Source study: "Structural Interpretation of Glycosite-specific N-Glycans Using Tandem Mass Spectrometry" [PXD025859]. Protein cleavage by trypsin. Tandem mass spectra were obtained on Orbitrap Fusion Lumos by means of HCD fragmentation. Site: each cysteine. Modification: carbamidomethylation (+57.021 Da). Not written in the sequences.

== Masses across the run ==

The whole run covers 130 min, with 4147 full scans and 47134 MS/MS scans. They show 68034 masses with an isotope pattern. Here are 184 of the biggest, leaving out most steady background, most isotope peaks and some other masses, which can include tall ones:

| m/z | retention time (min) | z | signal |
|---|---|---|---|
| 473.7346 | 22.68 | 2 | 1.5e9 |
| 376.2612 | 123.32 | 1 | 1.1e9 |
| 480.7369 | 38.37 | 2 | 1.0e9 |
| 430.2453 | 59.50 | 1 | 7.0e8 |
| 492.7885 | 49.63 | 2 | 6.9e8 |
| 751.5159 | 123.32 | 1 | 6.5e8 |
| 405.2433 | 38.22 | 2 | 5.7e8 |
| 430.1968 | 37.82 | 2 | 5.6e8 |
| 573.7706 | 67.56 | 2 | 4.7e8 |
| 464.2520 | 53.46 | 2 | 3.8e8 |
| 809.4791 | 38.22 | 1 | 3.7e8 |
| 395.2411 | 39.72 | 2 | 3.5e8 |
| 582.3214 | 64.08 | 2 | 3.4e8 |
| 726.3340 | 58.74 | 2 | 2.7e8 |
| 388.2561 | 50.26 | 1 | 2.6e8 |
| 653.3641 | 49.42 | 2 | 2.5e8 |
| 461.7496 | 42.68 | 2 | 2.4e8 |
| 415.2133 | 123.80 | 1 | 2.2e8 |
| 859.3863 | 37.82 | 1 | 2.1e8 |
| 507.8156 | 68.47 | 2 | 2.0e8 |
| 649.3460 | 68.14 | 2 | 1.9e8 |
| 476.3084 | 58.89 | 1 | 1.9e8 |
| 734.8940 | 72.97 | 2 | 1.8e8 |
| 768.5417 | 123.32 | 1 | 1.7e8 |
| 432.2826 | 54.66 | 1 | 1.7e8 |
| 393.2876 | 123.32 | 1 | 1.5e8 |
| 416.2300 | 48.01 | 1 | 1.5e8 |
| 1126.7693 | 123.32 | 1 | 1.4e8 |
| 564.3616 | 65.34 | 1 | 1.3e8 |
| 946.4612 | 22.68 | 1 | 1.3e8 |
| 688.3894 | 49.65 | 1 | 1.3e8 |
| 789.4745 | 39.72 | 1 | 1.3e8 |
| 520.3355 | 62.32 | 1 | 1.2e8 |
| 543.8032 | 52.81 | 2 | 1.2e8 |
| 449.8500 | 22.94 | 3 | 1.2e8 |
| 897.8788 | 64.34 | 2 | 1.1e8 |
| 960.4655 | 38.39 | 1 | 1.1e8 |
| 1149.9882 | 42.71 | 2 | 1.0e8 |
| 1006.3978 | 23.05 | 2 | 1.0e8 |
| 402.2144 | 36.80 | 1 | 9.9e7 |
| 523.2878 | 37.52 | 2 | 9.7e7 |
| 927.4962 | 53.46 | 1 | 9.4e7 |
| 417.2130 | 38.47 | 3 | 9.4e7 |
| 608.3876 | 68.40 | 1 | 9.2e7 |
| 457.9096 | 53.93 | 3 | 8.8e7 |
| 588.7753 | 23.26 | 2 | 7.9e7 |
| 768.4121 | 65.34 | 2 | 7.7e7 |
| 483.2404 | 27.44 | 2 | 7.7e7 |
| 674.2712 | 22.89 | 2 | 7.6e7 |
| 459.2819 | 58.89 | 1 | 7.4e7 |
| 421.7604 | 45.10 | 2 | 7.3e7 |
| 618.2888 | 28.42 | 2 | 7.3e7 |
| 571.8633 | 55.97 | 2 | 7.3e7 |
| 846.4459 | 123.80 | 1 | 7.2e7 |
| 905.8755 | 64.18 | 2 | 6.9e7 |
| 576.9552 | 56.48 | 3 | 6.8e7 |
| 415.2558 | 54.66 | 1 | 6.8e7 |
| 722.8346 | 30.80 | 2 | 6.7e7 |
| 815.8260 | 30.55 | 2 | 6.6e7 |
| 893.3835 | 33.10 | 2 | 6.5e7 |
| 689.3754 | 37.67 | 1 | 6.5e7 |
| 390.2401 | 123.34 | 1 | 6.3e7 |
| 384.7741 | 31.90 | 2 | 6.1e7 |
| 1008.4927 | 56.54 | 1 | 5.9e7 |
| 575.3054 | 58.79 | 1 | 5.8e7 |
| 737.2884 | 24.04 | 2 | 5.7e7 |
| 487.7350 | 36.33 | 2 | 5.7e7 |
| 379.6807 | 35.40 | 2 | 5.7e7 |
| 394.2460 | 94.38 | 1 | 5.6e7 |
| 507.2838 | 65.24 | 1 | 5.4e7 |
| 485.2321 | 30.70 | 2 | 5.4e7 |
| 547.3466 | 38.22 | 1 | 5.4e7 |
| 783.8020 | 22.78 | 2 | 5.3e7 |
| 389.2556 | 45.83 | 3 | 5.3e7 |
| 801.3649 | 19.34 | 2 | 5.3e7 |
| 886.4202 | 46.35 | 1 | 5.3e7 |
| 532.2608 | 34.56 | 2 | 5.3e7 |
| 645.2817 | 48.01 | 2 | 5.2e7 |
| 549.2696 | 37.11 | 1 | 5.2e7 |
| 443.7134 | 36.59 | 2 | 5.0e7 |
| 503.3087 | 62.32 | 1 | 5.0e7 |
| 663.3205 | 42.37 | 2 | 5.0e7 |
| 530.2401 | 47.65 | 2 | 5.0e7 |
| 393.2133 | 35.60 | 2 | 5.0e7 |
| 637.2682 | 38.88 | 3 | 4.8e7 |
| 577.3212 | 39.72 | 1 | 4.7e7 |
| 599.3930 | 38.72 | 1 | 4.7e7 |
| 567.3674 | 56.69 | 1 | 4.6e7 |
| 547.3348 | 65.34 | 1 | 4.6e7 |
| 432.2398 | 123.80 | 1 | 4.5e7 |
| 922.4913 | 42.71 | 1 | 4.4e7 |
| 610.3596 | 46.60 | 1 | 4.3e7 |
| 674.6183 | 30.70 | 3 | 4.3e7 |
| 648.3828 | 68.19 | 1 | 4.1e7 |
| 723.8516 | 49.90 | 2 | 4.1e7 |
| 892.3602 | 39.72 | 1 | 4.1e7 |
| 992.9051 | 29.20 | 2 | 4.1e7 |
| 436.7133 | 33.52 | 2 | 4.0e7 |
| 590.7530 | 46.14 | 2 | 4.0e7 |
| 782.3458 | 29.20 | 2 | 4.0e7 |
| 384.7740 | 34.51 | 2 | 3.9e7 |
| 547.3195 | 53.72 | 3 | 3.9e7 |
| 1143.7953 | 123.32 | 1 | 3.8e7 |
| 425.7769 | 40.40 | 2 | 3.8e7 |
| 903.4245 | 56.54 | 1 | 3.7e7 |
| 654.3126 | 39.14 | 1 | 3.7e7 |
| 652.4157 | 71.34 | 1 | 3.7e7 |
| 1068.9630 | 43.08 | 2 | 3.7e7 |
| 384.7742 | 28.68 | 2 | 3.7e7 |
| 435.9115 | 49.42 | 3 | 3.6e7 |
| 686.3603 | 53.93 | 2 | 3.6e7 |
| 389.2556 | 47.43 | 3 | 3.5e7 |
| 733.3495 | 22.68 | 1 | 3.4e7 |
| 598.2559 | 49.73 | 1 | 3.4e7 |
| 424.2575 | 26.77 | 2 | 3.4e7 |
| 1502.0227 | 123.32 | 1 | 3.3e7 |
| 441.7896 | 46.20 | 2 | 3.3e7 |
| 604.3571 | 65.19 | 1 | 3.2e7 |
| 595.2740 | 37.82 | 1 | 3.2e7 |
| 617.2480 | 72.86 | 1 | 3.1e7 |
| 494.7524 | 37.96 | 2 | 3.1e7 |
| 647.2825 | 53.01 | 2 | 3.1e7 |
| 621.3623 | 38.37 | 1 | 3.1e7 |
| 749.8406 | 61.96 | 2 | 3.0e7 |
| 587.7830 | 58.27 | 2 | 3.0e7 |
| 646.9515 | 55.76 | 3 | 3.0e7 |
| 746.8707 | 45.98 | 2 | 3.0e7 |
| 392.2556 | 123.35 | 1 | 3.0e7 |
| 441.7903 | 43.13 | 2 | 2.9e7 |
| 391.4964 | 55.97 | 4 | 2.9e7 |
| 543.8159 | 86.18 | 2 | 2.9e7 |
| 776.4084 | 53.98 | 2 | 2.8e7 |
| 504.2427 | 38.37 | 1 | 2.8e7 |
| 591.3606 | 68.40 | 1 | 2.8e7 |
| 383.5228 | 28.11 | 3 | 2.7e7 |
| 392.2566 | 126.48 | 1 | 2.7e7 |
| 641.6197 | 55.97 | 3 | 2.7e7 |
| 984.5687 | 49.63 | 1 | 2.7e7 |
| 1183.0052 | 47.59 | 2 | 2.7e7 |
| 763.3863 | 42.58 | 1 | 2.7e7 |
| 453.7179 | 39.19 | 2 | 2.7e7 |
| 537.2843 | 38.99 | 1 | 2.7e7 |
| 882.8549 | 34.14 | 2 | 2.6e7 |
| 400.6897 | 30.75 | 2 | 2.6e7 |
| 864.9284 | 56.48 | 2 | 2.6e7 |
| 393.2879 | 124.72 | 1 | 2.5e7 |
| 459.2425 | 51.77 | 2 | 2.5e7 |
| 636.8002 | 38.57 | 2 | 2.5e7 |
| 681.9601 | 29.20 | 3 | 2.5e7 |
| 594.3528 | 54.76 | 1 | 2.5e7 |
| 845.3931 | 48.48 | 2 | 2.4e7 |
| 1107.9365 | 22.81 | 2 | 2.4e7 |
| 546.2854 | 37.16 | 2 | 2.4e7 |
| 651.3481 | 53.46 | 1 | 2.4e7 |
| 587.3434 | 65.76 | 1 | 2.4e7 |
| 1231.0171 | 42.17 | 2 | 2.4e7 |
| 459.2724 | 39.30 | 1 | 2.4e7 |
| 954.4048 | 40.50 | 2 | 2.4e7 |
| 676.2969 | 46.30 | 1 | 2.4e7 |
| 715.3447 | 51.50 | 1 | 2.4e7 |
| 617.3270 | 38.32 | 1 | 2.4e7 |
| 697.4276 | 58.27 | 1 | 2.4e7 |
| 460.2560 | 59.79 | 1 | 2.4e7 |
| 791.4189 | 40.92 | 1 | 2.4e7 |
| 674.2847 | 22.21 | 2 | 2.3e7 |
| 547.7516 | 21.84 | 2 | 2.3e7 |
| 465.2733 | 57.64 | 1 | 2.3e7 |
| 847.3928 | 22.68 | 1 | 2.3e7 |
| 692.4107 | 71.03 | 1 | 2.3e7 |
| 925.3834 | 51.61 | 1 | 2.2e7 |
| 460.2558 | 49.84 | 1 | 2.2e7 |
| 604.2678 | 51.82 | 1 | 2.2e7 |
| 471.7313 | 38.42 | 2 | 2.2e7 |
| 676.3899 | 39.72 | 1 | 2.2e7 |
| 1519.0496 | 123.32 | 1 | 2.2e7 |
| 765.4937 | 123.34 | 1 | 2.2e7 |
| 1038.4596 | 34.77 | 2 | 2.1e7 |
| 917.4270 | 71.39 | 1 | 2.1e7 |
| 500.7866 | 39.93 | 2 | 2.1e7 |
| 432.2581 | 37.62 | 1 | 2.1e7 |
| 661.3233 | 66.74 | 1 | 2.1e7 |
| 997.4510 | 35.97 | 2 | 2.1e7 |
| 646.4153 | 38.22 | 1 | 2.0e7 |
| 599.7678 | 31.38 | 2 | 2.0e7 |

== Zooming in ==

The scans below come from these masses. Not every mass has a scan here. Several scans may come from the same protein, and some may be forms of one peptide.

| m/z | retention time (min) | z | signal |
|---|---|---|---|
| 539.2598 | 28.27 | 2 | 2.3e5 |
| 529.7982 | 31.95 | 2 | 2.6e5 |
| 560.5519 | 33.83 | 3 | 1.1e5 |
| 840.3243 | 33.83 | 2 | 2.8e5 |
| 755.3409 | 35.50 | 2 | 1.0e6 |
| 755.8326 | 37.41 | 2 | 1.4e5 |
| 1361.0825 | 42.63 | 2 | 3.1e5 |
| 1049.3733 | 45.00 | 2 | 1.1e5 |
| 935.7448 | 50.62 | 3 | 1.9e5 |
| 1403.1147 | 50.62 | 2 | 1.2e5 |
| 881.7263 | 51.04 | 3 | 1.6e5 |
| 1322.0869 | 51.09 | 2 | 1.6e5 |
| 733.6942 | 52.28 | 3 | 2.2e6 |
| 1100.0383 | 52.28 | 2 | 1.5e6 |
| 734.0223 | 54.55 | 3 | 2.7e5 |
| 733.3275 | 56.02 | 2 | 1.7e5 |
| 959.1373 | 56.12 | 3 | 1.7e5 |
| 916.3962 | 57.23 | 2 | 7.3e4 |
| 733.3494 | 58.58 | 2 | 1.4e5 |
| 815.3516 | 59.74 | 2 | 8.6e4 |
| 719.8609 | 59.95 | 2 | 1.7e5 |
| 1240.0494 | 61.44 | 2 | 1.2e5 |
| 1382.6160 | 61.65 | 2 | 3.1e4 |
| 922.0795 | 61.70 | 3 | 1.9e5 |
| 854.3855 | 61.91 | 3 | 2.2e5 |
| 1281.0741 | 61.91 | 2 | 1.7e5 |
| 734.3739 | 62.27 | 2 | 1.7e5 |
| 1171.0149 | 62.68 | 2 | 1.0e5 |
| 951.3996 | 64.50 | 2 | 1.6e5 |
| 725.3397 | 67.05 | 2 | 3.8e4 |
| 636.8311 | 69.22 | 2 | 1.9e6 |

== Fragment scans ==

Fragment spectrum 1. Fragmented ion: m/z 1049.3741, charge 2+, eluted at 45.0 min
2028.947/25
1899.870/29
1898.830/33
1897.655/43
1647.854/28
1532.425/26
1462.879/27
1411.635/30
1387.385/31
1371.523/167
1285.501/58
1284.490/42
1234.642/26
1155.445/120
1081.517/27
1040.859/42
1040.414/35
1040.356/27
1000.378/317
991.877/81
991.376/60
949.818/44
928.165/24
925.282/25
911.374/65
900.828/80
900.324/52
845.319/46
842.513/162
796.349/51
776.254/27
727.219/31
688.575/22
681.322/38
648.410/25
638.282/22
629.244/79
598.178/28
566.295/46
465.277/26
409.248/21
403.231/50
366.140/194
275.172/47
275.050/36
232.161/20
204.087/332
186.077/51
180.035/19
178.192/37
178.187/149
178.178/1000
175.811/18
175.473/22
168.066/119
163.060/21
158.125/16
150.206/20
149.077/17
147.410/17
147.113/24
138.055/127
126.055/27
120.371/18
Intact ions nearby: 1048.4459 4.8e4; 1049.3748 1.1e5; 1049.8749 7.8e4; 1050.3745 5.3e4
Rank 1: SLDS[Phospho]DESEDEDDDYQQK
Confidence: 0.95
Peak annotations: y_1 = 147.113 | y_2 = 275.172 | y_3 = 403.231 | y_4 = 566.295 | y_5 = 681.322 | y_6 = 796.349 | y_7 = 911.374 | y_8 = 1040.414 | y_9 = 1155.445 | y_10 = 1284.490 | y_11 = 1371.523 | b_5 = 598.178 | b_6 = 727.219 | y_15-H3PO4^2+ = 900.324 | b_6-H3PO4 = 629.244 | b_8-H3PO4 = 845.319 | b_8-H2O = 925.282 | p-H3PO4^2+ = 1000.378 | p-H2O^2+ = 1040.356 | p-NH3^2+ = 1040.859 | y_15-H3PO4^2+ iso1 = 900.828 | y_10 iso1 = 1285.501

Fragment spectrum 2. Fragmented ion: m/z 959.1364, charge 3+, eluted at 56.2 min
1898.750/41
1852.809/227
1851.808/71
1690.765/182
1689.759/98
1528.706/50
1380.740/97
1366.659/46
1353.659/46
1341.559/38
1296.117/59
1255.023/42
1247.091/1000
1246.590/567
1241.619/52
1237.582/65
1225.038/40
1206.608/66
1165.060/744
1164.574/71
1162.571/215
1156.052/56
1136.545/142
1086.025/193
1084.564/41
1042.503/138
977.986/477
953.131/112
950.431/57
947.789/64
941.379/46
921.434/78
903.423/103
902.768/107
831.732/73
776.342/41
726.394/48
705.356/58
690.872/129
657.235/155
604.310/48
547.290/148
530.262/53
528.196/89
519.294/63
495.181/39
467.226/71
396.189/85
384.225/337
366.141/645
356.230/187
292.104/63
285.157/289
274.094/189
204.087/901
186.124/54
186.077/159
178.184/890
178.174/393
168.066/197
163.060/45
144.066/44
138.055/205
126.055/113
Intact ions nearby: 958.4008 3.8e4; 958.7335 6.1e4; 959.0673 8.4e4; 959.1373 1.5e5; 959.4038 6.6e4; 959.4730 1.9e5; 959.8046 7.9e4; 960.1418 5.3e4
Rank 1: AVNVYGTSEPSQESELTAVGEKPEEPK
Confidence: 0.90
Peak annotations: y_18^2+ = 977.986 | y_19^2+ = 1042.503 | y_20^2+ = 1086.025 | y_21^2+ = 1136.545 | y_22^2+ = 1165.060 | y_23^2+ = 1246.590 | y_24^2+ = 1296.117 | b_3 = 285.157 | b_4 = 384.225 | b_5 = 547.290 | b_6 = 604.310 | b_7 = 705.356 | b_9 = 921.434 | y_22-H2O^2+ = 1156.052 | y_23-H2O^2+ = 1237.582 | b_5-NH3 = 530.262 | b_9-H2O = 903.423 | a_4 = 356.230 | a_5 = 519.294 | p-H2O^3+ = 953.131 | y_23^2+ iso1 = 1247.091

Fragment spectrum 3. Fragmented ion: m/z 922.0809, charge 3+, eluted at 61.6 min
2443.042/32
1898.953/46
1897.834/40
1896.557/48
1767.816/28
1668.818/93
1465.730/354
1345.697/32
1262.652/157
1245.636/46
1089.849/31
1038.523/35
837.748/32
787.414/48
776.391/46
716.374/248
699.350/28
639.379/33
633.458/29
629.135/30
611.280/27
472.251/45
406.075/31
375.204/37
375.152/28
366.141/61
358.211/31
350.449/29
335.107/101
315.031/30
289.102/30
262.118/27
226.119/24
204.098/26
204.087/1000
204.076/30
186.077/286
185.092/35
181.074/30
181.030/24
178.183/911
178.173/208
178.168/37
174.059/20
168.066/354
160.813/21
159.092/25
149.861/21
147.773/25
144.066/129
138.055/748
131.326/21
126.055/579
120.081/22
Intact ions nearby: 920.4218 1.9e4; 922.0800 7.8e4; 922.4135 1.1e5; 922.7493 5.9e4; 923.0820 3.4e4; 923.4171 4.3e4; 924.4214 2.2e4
Rank 1: INFTAPFNPNK plus an N-glycan near 1502 Da; its composition is open
Confidence: 0.90
Peak annotations: y_3 = 358.211 | y_4 = 472.251 | y_6 = 716.374 | y_7 = 787.414 | b_3 = 375.204 | y_6-NH3 = 699.350 | HexNAc fragment = 138.055 | HexNAc fragment = 144.066 | HexNAc-2H2O = 168.066 | HexNAc-H2O = 186.077 | HexNAc = 204.087 | HexHexNAc = 366.141 | Y0 = 1262.652 | Y1 = 1465.730 | Y2 = 1668.818 | internal NF = 262.118 | imm F = 120.081

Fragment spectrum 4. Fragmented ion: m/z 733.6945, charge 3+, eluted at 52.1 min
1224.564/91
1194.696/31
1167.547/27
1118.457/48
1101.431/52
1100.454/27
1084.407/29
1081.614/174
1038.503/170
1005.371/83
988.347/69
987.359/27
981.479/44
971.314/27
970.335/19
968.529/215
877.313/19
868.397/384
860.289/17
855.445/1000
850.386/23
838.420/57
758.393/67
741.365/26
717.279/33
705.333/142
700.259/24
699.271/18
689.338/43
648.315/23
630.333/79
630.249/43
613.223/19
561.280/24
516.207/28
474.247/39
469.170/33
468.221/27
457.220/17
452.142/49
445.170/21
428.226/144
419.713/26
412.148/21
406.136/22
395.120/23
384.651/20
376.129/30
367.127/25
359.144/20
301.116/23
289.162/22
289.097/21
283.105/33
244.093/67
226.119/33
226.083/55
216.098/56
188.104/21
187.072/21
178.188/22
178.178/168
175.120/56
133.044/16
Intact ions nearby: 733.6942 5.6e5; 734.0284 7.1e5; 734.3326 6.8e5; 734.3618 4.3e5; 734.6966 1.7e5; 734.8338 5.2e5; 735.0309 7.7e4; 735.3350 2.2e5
Rank 1: NTNDANSCQIIIPQNQVNR
Confidence: 0.99
Peak annotations: y_1 = 175.120 | y_2 = 289.162 | y_5 = 630.333 | y_6 = 758.393 | y_7 = 855.445 | y_7^2+ = 428.226 | y_8 = 968.529 | y_9 = 1081.614 | y_10 = 1194.696 | b_2 = 216.098 | b_4 = 445.170 | b_5 = 516.207 | b_6 = 630.249 | b_7 = 717.279 | b_8 = 877.313 | b_9 = 1005.371 | b_10 = 1118.457 | y_6-NH3 = 741.365 | y_7-NH3 = 838.420 | y_7-NH3^2+ = 419.713 | b_6-NH3 = 613.223 | b_7-H2O = 699.271 | b_7-NH3 = 700.259 | b_8-NH3 = 860.289 | b_9-H2O = 987.359 | b_9-NH3 = 988.347 | b_10-H2O = 1100.454 | b_10-NH3 = 1101.431 | a_2 = 188.104 | internal DA = 187.072 | internal PQ = 226.119 | internal CQ = 289.097 | internal NDA = 301.116 | internal SCQ = 376.129 | internal PQNQ = 468.221 | imm C(cam) = 133.044

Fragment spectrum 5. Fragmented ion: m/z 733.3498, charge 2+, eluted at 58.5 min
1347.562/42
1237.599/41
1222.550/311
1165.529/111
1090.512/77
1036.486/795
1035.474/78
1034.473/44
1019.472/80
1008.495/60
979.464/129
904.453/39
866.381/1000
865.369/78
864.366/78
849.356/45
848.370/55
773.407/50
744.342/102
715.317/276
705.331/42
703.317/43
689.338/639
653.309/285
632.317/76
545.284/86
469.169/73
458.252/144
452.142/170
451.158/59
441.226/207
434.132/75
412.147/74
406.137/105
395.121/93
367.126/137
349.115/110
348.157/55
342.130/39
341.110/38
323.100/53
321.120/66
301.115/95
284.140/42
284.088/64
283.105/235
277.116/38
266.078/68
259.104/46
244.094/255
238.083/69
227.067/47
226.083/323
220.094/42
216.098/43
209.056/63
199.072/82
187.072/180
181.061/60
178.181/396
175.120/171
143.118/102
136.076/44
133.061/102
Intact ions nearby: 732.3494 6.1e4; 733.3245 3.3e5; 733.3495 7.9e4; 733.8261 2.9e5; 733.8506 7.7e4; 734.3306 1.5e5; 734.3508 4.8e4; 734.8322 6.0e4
Rank 1: KTESIDVMDAVGSN
Confidence: 0.85
Also possible: none of these 0.15
Peak annotations: y_1 = 133.061 | y_2 = 220.094 | y_3 = 277.116 | b_7 = 773.407 | b_8 = 904.453 | b_9 = 1019.472 | b_10 = 1090.512 | y_3-H2O = 259.104

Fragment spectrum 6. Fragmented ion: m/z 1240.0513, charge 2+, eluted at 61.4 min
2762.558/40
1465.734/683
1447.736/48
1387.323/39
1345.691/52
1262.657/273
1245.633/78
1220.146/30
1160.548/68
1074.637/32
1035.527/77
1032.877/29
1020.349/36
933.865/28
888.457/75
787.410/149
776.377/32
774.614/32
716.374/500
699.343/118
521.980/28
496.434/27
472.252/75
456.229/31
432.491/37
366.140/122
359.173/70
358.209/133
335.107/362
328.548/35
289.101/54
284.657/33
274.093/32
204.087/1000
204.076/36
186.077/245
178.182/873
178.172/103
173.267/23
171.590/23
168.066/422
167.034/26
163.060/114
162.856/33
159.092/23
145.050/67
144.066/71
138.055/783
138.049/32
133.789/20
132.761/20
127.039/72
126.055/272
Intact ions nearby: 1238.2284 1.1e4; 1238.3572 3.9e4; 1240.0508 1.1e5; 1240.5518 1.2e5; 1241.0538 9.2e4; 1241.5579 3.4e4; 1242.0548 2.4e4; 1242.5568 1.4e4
Rank 1: INFTAPFNPNK plus an N-glycan near 1216 Da; its composition is open
Confidence: 0.90
Peak annotations: y_3 = 358.209 | y_4 = 472.252 | y_6 = 716.374 | y_7 = 787.410 | y_8 = 888.457 | y_9 = 1035.527 | y_6-NH3 = 699.343 | HexNAc fragment = 138.055 | HexNAc fragment = 144.066 | HexNAc-2H2O = 168.066 | HexNAc-H2O = 186.077 | HexNAc = 204.087 | HexHexNAc = 366.140 | Y0 = 1262.657 | Y1 = 1465.734 | internal PFN = 359.173

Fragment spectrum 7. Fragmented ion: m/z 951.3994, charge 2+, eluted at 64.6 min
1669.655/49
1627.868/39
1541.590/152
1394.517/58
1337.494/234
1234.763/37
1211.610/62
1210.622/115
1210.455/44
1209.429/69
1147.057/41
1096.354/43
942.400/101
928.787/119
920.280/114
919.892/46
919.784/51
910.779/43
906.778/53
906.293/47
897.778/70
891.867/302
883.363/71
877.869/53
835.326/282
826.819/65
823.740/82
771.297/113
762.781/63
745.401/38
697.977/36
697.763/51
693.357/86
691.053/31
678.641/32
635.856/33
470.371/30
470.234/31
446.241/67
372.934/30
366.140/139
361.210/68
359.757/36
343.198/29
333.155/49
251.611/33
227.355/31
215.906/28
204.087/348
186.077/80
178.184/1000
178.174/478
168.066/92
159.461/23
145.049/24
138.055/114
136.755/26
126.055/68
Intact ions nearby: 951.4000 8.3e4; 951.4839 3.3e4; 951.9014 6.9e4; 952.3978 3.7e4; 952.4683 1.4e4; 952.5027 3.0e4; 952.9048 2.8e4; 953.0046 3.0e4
Rank 1: KECENCDCLQGFQLT
Confidence: 0.99
Peak annotations: y_3 = 361.210 | y_6 = 693.357 | b_8 = 1096.354 | b_9 = 1209.429 | b_10 = 1337.494 | b_11 = 1394.517 | b_11^2+ = 697.763 | b_12 = 1541.590 | b_12^2+ = 771.297 | b_13 = 1669.655 | b_13^2+ = 835.326 | b_14^2+ = 891.867 | y_3-H2O = 343.198 | b_12-NH3^2+ = 762.781 | b_13-NH3^2+ = 826.819 | b_14-NH3^2+ = 883.363 | p-H2O^2+ = 942.400 | internal QGF = 333.155 | internal LQGF = 446.241

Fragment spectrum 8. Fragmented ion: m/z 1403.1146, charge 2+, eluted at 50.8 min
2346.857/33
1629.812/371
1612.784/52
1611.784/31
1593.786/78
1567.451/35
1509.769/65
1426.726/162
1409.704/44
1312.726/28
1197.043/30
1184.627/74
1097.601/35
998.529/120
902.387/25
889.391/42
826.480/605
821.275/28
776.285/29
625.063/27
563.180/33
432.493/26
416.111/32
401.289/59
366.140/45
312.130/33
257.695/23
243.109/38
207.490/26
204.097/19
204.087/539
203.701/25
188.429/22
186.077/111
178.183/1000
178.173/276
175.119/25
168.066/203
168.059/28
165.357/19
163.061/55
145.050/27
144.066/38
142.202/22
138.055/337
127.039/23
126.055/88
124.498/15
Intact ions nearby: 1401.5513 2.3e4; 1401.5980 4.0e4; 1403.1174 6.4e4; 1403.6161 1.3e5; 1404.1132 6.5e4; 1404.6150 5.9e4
Rank 1: N[Glycan:HexNAc2Hex6]QSVGDPNVDLIR
Confidence: 0.90
Peak annotations: y_1 = 175.119 | y_3 = 401.289 | y_7 = 826.480 | y_9 = 998.529 | y_10 = 1097.601 | y_11 = 1184.627 | b_2 = 243.109 | b_3-H2O = 312.130 | HexNAc fragment = 138.055 | HexNAc fragment = 144.066 | HexNAc-2H2O = 168.066 | HexNAc-H2O = 186.077 | HexNAc = 204.087 | HexHexNAc = 366.140 | Y0 = 1426.726 | Y1 = 1629.812

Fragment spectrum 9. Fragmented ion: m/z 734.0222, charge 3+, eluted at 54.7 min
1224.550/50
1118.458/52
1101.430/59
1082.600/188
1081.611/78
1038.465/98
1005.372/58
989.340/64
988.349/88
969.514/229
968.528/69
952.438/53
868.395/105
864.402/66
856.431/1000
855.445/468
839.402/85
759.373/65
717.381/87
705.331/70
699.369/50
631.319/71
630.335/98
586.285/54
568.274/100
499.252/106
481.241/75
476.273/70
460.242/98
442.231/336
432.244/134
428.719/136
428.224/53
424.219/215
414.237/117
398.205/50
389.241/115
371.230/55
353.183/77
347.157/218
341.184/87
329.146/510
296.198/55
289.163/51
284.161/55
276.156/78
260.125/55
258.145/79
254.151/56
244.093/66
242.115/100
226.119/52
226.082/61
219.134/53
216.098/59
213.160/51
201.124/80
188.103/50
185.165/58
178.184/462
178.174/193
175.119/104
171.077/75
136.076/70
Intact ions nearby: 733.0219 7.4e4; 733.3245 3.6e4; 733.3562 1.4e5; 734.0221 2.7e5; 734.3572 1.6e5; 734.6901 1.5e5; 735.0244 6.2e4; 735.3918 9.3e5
Against scan 4, the neutral mass is about 0.98 Da heavier. The peaks in common include scan 4's b_2, b_9, b_10, y_1 and y_2. Shifted by that mass, divided by the ion's charge: that scan's y_5 to 631.319, y_6 to 759.373, y_7 to 856.431, y_7^2+ to 428.719, y_8 to 969.514.
Rank 1: NTNDANSCQIIIPQN[Deamidated]QVNR
Confidence: 0.50
Also possible: NTNDANSCQIIIPQNQ[Deamidated]VNR 0.20; NTNDANSCQIIIPQ[Deamidated]NQVNR 0.20
The peaks do not settle the modification site.
Peak annotations under the best match: y_1 = 175.119 | y_2 = 289.163 | y_5 = 631.319 | y_6 = 759.373 | y_7 = 856.431 | y_7^2+ = 428.719 | y_8 = 969.514 | y_9 = 1082.600 | b_2 = 216.098 | b_9 = 1005.372 | b_10 = 1118.458 | y_7-NH3 = 839.402 | b_9-NH3 = 988.349 | b_10-NH3 = 1101.430 | a_2 = 188.103 | internal PQN[Deamidated]QV = 568.274

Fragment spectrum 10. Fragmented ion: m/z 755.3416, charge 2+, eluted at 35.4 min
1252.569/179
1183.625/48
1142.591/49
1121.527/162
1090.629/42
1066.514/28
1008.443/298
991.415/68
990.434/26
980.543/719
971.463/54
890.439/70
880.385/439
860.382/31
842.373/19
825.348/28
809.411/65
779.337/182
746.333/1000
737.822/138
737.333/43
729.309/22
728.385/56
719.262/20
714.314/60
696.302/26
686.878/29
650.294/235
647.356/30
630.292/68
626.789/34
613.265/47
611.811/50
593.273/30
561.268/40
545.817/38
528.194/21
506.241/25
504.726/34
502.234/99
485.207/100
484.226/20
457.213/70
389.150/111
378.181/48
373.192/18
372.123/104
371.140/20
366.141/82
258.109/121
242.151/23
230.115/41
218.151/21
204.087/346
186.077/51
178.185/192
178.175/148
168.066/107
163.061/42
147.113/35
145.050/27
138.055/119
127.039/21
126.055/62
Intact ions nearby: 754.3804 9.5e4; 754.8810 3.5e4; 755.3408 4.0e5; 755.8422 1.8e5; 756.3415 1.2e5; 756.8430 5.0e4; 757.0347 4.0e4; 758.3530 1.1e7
Rank 1: QEMLQTEGSQCAK
Confidence: 0.99
Peak annotations: y_1 = 147.113 | y_2 = 218.151 | y_3 = 378.181 | y_4 = 506.241 | y_5 = 593.273 | y_6 = 650.294 | y_7 = 779.337 | y_8 = 880.385 | y_9 = 1008.443 | y_9^2+ = 504.726 | y_10 = 1121.527 | y_10^2+ = 561.268 | y_11 = 1252.569 | y_11^2+ = 626.789 | b_2 = 258.109 | b_3 = 389.150 | b_4 = 502.234 | b_5 = 630.292 | b_7 = 860.382 | y_9-H2O = 990.434 | y_9-NH3 = 991.415 | b_3-H2O = 371.140 | b_3-NH3 = 372.123 | b_4-H2O = 484.226 | b_4-NH3 = 485.207 | b_5-NH3 = 613.265 | b_6-NH3 = 714.314 | b_7-H2O = 842.373 | a_2 = 230.115 | p-H2O^2+ = 746.333 | internal LQ = 242.151 | internal MLQ = 373.192

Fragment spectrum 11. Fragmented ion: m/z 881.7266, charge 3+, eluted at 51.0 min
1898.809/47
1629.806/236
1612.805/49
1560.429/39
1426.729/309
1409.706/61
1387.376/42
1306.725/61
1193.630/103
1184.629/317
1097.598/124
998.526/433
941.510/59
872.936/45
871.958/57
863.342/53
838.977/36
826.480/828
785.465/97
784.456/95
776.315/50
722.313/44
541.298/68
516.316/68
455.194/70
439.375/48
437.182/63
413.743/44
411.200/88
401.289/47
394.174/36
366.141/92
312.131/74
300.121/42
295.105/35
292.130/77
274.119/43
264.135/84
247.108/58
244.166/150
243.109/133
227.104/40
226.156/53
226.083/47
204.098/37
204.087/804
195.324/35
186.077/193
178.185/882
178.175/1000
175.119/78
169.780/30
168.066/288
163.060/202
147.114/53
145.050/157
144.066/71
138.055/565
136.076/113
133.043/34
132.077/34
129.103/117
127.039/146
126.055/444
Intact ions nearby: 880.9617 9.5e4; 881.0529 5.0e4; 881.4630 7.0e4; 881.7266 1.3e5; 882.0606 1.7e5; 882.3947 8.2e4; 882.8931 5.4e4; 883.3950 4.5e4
Rank 1: N[Glycan:HexNAc2Hex5]QSVGDPNVDLIR
Confidence: 0.90
Peak annotations: y_1 = 175.119 | y_3 = 401.289 | y_4 = 516.316 | y_7 = 826.480 | y_7^2+ = 413.743 | y_8 = 941.510 | y_9 = 998.526 | y_10 = 1097.598 | y_11 = 1184.629 | b_2 = 243.109 | b_2-NH3 = 226.083 | b_3-H2O = 312.131 | b_4-H2O = 411.200 | HexNAc fragment = 138.055 | HexNAc fragment = 144.066 | HexNAc-2H2O = 168.066 | HexNAc-H2O = 186.077 | HexNAc = 204.087 | HexHexNAc = 366.141 | Y0 = 1426.729 | Y1 = 1629.806

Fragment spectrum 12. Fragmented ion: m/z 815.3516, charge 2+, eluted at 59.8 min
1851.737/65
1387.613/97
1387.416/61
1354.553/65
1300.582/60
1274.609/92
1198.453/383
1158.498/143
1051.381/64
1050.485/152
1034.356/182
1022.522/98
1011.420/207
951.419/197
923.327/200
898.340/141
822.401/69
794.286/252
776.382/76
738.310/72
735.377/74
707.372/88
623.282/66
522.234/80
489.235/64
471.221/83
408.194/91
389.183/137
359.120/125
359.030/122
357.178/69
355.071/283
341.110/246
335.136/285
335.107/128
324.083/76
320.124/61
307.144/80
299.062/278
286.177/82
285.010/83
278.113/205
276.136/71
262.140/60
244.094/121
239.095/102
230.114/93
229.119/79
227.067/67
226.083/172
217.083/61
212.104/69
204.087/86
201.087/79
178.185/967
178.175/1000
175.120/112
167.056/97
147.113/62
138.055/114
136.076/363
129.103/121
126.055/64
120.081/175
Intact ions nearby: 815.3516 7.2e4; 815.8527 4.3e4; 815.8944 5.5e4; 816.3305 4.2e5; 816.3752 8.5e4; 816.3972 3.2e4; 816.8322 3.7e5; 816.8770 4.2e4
Rank 1: ENDLFLCDTNTCK
Confidence: 0.99
Peak annotations: y_1 = 147.113 | y_2 = 307.144 | y_3 = 408.194 | y_4 = 522.234 | y_5 = 623.282 | y_6 = 738.310 | y_7 = 898.340 | y_8 = 1011.420 | y_9 = 1158.498 | b_2 = 244.094 | b_3 = 359.120 | y_1-H2O = 129.103 | b_2-H2O = 226.083 | b_2-NH3 = 227.067 | b_3-H2O = 341.110 | imm F = 120.081

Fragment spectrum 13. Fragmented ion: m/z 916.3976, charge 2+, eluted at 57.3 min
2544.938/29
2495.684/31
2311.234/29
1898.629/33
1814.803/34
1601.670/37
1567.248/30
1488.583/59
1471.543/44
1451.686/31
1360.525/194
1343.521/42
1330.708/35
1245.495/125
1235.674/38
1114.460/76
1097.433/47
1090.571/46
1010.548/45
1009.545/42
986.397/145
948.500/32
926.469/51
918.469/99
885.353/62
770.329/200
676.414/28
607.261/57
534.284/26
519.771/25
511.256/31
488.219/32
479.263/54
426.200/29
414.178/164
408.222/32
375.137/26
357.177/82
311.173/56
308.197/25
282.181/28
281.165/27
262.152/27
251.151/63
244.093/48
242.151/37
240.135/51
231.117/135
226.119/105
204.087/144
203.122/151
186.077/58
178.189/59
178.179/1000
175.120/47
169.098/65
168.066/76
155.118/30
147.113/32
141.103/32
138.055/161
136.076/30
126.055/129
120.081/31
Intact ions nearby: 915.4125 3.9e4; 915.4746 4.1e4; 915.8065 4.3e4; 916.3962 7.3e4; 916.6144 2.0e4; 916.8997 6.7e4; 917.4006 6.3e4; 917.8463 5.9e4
Rank 1: VMLQDMQTDYSCNAR
Confidence: 0.99
Peak annotations: y_1 = 175.120 | y_5 = 607.261 | y_6 = 770.329 | y_7 = 885.353 | y_8 = 986.397 | y_9 = 1114.460 | y_10 = 1245.495 | y_11 = 1360.525 | y_12 = 1488.583 | y_13 = 1601.670 | b_2 = 231.117 | y_9-NH3 = 1097.433 | y_12-NH3 = 1471.543 | a_2 = 203.122 | internal LQD = 357.177 | internal MLQD = 488.219 | imm Y = 136.076

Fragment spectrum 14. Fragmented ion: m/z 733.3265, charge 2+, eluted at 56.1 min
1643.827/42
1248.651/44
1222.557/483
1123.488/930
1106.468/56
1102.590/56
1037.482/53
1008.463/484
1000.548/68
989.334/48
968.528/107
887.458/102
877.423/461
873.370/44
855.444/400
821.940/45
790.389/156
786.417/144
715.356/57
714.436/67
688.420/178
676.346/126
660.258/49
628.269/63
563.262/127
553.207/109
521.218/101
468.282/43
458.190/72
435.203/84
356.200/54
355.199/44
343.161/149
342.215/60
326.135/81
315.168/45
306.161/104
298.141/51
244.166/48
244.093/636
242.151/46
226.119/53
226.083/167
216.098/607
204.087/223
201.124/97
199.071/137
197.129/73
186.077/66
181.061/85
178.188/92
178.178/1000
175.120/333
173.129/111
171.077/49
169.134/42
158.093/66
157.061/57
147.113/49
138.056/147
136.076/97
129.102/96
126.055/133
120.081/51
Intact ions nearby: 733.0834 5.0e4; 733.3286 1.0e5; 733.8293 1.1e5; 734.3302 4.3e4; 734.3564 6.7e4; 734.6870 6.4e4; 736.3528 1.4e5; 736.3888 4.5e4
Rank 1: NEVDMSNIQEMR
Confidence: 0.99
Peak annotations: y_1 = 175.120 | y_2 = 306.161 | y_3 = 435.203 | y_4 = 563.262 | y_5 = 676.346 | y_6 = 790.389 | y_7 = 877.423 | y_8 = 1008.463 | y_9 = 1123.488 | y_10 = 1222.557 | b_2 = 244.093 | b_3 = 343.161 | b_4 = 458.190 | y_1-NH3 = 158.093 | y_9-NH3 = 1106.468 | b_2-H2O = 226.083 | b_3-NH3 = 326.135 | a_2 = 216.098 | a_3 = 315.168 | internal IQ = 242.151

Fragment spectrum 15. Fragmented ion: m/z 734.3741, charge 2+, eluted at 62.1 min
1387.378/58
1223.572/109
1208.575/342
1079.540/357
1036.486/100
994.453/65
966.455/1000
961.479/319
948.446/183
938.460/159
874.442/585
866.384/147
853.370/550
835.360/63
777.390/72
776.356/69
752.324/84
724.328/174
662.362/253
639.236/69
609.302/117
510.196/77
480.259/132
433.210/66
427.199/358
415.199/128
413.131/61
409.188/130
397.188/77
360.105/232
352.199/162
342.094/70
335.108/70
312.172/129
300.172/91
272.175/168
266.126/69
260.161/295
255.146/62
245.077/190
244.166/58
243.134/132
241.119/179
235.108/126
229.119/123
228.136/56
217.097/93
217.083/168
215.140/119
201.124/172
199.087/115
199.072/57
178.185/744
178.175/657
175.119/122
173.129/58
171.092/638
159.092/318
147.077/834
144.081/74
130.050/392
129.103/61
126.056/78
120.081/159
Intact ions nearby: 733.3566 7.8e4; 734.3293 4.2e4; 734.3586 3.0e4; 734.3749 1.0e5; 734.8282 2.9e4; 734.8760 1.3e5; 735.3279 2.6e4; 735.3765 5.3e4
Rank 1: TIHQEDELIEIQ
Confidence: 0.99
Peak annotations: y_1 = 147.077 | y_2 = 260.161 | b_2 = 215.140 | b_3 = 352.199 | b_4 = 480.259 | b_5 = 609.302 | b_6 = 724.328 | b_7 = 853.370 | b_8 = 966.455 | b_9 = 1079.540 | b_10 = 1208.575 | y_1-NH3 = 130.050 | y_2-NH3 = 243.134 | b_7-H2O = 835.360 | b_8-H2O = 948.446 | a_8 = 938.460 | internal HQED = 510.196

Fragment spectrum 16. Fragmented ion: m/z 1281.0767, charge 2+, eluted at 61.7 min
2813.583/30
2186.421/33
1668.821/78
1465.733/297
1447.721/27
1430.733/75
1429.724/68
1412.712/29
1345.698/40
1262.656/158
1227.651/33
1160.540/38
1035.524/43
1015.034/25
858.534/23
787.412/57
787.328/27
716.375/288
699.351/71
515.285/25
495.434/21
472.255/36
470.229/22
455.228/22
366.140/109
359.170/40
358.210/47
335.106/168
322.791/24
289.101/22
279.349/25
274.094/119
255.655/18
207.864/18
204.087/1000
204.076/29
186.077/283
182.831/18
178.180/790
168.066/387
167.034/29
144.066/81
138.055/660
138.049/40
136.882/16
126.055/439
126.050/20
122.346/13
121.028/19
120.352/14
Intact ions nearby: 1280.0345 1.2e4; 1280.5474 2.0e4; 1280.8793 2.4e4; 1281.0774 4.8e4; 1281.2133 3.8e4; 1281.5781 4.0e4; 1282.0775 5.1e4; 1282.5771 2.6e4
Rank 1: IN[Glycan:HexNAc4Hex3]FTAPFNPNK
Confidence: 0.90
Peak annotations: y_3 = 358.210 | y_4 = 472.255 | y_6 = 716.375 | y_7 = 787.412 | y_9 = 1035.524 | y_4-NH3 = 455.228 | y_6-NH3 = 699.351 | HexNAc fragment = 138.055 | HexNAc fragment = 144.066 | HexNAc-2H2O = 168.066 | HexNAc-H2O = 186.077 | HexNAc = 204.087 | HexHexNAc = 366.140 | Y0 = 1262.656 | Y1 = 1465.733 | Y2 = 1668.821 | internal PFN = 359.170

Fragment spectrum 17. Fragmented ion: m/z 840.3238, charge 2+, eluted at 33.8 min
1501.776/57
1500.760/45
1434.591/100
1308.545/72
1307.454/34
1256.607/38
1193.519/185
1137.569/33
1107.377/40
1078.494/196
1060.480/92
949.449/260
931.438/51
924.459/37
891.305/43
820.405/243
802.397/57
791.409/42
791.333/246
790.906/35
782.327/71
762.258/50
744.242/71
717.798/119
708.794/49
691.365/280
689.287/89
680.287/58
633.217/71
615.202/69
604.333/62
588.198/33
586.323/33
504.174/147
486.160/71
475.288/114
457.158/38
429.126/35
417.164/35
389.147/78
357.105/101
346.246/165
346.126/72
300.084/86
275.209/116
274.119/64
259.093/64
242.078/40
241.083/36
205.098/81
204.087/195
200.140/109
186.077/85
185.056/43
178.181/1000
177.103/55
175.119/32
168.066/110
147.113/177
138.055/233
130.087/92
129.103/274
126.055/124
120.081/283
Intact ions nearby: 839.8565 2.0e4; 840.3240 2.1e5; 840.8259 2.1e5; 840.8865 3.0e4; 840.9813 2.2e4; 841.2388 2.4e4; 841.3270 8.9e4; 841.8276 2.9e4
Rank 1: FGS[Phospho]DDEEESEEAKK
Confidence: 0.99
Peak annotations: y_1 = 147.113 | y_2 = 275.209 | y_3 = 346.246 | y_4 = 475.288 | y_5 = 604.333 | y_6 = 691.365 | y_7 = 820.405 | y_8 = 949.449 | y_9 = 1078.494 | y_10 = 1193.519 | y_11 = 1308.545 | b_2 = 205.098 | y_1-H2O = 129.103 | y_1-NH3 = 130.087 | y_5-H2O = 586.323 | y_7-H2O = 802.397 | y_8-H2O = 931.438 | y_9-H2O = 1060.480 | y_12-H3PO4^2+ = 689.287 | y_13-H3PO4 = 1434.591 | y_13-H3PO4^2+ = 717.798 | b_3-H3PO4 = 274.119 | b_4-H3PO4 = 389.147 | b_5-H3PO4 = 504.174 | b_6-H3PO4 = 633.217 | b_7-H3PO4 = 762.258 | b_8-H3PO4 = 891.305 | b_10-H3PO4 = 1107.377 | b_12-H3PO4 = 1307.454 | a_2 = 177.103 | p-H3PO4^2+ = 791.333 | internal AK = 200.140 | internal EE-H2O = 241.083 | internal EE = 259.093 | internal EES = 346.126 | internal SEEA = 417.164 | imm F = 120.081

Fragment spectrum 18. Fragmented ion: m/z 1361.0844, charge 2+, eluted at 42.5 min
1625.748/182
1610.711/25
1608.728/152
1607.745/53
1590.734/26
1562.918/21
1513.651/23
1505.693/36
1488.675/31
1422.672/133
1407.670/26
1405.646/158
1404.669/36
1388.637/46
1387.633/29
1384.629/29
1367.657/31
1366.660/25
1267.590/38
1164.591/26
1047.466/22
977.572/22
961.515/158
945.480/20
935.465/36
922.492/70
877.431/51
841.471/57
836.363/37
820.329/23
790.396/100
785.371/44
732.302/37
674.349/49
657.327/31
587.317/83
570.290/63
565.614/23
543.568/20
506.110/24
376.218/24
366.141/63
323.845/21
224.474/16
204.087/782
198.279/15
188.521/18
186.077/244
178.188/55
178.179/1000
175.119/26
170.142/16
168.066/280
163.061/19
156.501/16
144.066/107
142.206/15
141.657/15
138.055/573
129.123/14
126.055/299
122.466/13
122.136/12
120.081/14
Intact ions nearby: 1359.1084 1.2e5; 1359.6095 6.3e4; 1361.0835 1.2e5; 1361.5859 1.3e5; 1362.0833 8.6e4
Rank 1: QMVENFSPNQTK with an N-glycan of composition HexNAc4Hex3 (+1298.476 Da) (unlocalised)
Confidence: 0.90
Peak annotations: y_3 = 376.218 | y_5 = 587.317 | y_6 = 674.349 | y_8 = 935.465 | b_7 = 836.363 | b_9 = 1047.466 | y_5-NH3 = 570.290 | y_6-NH3 = 657.327 | b_6-NH3 = 732.302 | HexNAc fragment = 138.055 | HexNAc fragment = 144.066 | HexNAc-2H2O = 168.066 | HexNAc-H2O = 186.077 | HexNAc = 204.087 | HexHexNAc = 366.141 | Y0 = 1422.672 | Y1 = 1625.748 | imm F = 120.081

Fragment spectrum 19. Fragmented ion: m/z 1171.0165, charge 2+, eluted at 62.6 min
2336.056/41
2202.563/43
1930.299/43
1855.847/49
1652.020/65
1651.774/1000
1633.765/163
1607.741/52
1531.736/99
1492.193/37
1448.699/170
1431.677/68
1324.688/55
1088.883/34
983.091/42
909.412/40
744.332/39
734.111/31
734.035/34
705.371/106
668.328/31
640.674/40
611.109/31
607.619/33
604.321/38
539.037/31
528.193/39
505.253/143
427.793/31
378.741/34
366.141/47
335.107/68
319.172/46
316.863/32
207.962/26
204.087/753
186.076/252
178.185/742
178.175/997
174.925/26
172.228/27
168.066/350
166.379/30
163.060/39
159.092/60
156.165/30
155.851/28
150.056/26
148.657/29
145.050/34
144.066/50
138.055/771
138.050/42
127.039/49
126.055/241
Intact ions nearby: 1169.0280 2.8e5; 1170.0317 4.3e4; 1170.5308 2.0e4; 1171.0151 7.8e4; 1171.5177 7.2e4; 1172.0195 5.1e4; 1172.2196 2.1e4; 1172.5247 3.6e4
Rank 1: ETWNNVTVWGSR with an N-glycan of about 892 Da, composition not settled
Confidence: 0.90
Peak annotations: y_3 = 319.172 | y_4 = 505.253 | y_5 = 604.321 | y_6 = 705.371 | b_6 = 744.332 | HexNAc fragment = 138.055 | HexNAc fragment = 144.066 | HexNAc-2H2O = 168.066 | HexNAc-H2O = 186.076 | HexNAc = 204.087 | HexHexNAc = 366.141 | Hex2HexNAc = 528.193 | Y0 = 1448.699 | Y1 = 1651.774 | imm W = 159.092

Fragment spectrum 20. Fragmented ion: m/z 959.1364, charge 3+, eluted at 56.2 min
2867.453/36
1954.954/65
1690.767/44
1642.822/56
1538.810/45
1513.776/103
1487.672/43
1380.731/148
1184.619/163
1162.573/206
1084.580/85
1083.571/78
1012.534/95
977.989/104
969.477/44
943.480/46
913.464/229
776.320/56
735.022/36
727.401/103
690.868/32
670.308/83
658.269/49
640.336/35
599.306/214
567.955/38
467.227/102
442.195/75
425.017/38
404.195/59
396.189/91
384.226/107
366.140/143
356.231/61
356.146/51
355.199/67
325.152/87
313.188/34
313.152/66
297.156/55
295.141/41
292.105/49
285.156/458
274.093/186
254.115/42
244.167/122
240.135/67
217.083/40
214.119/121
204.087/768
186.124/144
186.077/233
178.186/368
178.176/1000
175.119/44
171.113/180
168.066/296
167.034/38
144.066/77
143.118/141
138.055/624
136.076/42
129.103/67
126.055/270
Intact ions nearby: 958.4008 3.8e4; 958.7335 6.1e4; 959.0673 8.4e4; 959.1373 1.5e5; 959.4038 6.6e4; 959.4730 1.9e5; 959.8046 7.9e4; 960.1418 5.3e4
Same precursor as scan 2 and at about the same time. The peaks in common include that scan's b_3, b_4 and y_18^2+.
Rank 1: AVNVYGTSEPSQESELTAVGEKPEEPK
Confidence: 0.99
Peak annotations: y_2 = 244.167 | y_5 = 599.306 | y_6 = 727.401 | y_8 = 913.464 | y_9 = 1012.534 | y_10 = 1083.571 | y_11 = 1184.619 | y_14 = 1513.776 | y_15 = 1642.822 | y_18 = 1954.954 | y_18^2+ = 977.989 | b_2 = 171.113 | b_3 = 285.156 | b_4 = 384.226 | y_1-H2O = 129.103 | y_3-H2O = 355.199 | y_18-NH3^2+ = 969.477 | a_2 = 143.118 | a_4 = 356.231 | internal PSQ-H2O = 295.141 | internal PSQ = 313.152 | internal VNV = 313.188 | internal PEE = 356.146 | internal EPSQ = 442.195 | internal PSQESE = 658.269 | imm Y = 136.076 | y_10 iso1 = 1084.580

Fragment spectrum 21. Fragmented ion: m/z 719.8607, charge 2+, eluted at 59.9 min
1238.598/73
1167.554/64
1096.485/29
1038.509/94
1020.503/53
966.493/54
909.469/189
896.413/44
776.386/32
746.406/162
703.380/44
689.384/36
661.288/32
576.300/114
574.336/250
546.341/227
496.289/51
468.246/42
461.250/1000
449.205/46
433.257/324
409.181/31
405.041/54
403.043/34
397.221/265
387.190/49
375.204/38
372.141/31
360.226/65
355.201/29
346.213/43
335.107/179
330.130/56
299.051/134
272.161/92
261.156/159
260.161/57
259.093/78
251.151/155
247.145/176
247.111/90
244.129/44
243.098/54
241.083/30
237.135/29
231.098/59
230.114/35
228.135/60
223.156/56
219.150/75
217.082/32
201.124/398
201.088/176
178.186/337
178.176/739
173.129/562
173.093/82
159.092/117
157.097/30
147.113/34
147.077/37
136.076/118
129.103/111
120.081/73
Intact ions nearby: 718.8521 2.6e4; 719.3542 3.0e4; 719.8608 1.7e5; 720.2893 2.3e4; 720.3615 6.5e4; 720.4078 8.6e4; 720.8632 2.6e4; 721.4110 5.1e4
Rank 1: SLAEEYGLDTVNK
Confidence: 0.99
Peak annotations: y_1 = 147.113 | y_2 = 261.156 | y_3 = 360.226 | y_5 = 576.300 | y_6 = 689.384 | y_7 = 746.406 | y_8 = 909.469 | y_9 = 1038.509 | y_10 = 1167.554 | y_11 = 1238.598 | b_2 = 201.124 | b_3 = 272.161 | y_1-H2O = 129.103 | y_2-NH3 = 244.129 | y_9-H2O = 1020.503 | a_2 = 173.129 | internal AEE = 330.130 | internal GLDT = 387.190 | internal YGLD = 449.205 | imm Y = 136.076

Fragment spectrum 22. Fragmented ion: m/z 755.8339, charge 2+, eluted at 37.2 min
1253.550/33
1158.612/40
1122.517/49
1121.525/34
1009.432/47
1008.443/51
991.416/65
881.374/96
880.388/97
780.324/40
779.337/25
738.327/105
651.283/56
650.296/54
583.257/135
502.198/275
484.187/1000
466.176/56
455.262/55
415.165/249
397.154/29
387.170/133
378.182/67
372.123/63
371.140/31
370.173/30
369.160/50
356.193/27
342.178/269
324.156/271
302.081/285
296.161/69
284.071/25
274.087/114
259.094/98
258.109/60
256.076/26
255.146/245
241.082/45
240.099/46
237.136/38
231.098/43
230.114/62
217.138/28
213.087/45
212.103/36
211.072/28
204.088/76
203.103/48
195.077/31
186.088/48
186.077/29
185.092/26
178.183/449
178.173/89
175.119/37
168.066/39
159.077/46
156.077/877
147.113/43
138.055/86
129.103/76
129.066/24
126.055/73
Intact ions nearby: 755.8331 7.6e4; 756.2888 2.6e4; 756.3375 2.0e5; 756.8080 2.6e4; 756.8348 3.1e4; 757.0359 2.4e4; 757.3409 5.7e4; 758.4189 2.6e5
Compared with scan 10, this peptide measures about 0.98 Da heavier. Shared peaks include scan 10's b_2, y_1, y_3, y_6, y_7 and y_8. Shifted by that mass: scan 10's y_9 to 1009.432, y_10 to 1122.517, y_11 to 1253.550.
Rank 1: QEMLQ[Deamidated]TEGSQCAK
Confidence: 0.70
Also possible: QEMLQTEGSQ[Deamidated]CAK 0.15
The peaks do not settle the modification site.
Peak annotations under the best match: y_1 = 147.113 | y_3 = 378.182 | y_6 = 650.296 | y_7 = 779.337 | y_8 = 880.388 | y_9 = 1009.432 | y_10 = 1122.517 | y_11 = 1253.550 | b_2 = 258.109 | y_1-H2O = 129.103 | y_9-H2O = 991.416 | b_2-H2O = 240.099 | b_2-NH3 = 241.082 | b_3-H2O = 371.140 | b_3-NH3 = 372.123 | a_2 = 230.114

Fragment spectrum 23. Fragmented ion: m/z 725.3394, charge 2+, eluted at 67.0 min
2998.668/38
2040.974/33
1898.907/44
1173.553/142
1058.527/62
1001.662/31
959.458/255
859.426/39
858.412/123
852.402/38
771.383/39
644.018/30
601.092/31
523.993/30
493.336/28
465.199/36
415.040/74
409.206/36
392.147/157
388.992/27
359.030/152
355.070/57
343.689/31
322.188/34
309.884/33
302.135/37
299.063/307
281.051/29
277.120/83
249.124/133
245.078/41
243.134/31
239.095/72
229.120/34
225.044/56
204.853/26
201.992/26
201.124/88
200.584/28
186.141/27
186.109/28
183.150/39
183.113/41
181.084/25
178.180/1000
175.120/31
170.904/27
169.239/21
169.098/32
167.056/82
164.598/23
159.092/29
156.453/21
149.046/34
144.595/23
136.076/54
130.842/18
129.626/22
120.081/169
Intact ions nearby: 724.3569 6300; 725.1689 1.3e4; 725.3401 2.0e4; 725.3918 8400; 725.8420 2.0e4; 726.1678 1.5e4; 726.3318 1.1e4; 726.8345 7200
Rank 1: FEDVTSSNTFFR
Confidence: 0.99
Peak annotations: y_1 = 175.120 | y_2 = 322.188 | y_6 = 771.383 | y_7 = 858.412 | y_8 = 959.458 | y_9 = 1058.527 | y_10 = 1173.553 | b_2 = 277.120 | b_3 = 392.147 | a_2 = 249.124 | imm F = 120.081

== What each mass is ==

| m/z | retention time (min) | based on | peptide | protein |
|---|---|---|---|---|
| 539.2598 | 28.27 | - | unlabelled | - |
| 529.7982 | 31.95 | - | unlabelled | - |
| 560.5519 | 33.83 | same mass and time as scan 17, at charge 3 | FGS[Phospho]DDEEESEEAKK | Eef1b |
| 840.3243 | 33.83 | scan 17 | FGS[Phospho]DDEEESEEAKK | Eef1b |
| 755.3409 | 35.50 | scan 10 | QEMLQTEGSQCAK | Atp6v1h |
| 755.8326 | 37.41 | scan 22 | QEMLQ[Deamidated]TEGSQCAK (site uncertain) | Atp6v1h |
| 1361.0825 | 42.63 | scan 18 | QMVENFSPNQTK, carrying an N-glycan of composition HexNAc4Hex3 (+1298.476 Da) at an undetermined site | Nfasc |
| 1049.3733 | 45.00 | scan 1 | SLDS[Phospho]DESEDEDDDYQQK | Pdap1 |
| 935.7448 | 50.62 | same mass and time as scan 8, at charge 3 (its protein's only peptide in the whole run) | N[Glycan:HexNAc2Hex6]QSVGDPNVDLIR | Scarb2 (rests on one peptide) |
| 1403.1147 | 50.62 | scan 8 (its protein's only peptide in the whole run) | N[Glycan:HexNAc2Hex6]QSVGDPNVDLIR | Scarb2 (rests on one peptide) |
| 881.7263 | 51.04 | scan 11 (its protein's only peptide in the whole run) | N[Glycan:HexNAc2Hex5]QSVGDPNVDLIR | Scarb2 (rests on one peptide) |
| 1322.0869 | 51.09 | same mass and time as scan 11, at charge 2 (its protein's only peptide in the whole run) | N[Glycan:HexNAc2Hex5]QSVGDPNVDLIR | Scarb2 (rests on one peptide) |
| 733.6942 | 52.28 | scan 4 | NTNDANSCQIIIPQNQVNR | Gdi1 (or a close relative) |
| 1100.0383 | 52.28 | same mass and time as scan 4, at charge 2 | NTNDANSCQIIIPQNQVNR | Gdi1 (or a close relative) |
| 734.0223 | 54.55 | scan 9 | NTNDANSCQIIIPQN[Deamidated]QVNR (site uncertain) | Gdi1 (or a close relative) |
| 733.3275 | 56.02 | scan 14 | NEVDMSNIQEMR | Dlst |
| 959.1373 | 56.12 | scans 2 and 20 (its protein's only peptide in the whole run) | AVNVYGTSEPSQESELTAVGEKPEEPK | Mylk (rests on one peptide) |
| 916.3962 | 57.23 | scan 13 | VMLQDMQTDYSCNAR | Nfasc |
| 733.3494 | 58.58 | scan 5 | KTESIDVMDAVGSN | Ndufs1 |
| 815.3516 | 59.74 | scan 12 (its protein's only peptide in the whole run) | ENDLFLCDTNTCK | Tmeff2 (rests on one peptide) |
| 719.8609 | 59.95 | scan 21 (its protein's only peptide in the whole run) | SLAEEYGLDTVNK | Nae1 (rests on one peptide) |
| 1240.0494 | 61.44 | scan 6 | INFTAPFNPNK plus an N-glycan near 1216 Da; its composition is open | Grm3 |
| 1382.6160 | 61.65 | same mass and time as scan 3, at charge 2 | INFTAPFNPNK carrying about 1502 Da of N-glycan of unsettled composition | Grm3 |
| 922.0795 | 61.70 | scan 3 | INFTAPFNPNK carrying about 1502 Da of N-glycan of unsettled composition | Grm3 |
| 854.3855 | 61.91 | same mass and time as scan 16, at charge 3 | IN[Glycan:HexNAc4Hex3]FTAPFNPNK | Grm3 |
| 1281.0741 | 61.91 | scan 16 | IN[Glycan:HexNAc4Hex3]FTAPFNPNK | Grm3 |
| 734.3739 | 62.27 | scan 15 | TIHQEDELIEIQ | Sv2a |
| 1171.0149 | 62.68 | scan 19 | ETWNNVTVWGSR, glycosylated (about 892 Da of glycan, composition uncertain) | Nfasc |
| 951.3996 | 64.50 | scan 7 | KECENCDCLQGFQLT | Tubb3 (or a close relative) |
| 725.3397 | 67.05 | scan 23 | FEDVTSSNTFFR | Sv2a |
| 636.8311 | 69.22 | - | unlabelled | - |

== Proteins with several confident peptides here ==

- Scans 13, 18 and 19: 3 peptides of Neurofascin (Nfasc, Q810U3). These scans cover residues 202-216, 774-785 and 873-884 of its 1240 residues.
- Scans 15 and 23: 2 peptides of Synaptic vesicle glycoprotein 2A (Sv2a, Q9JIS5). These scans cover residues 399-410 and 536-547 of its 742 residues.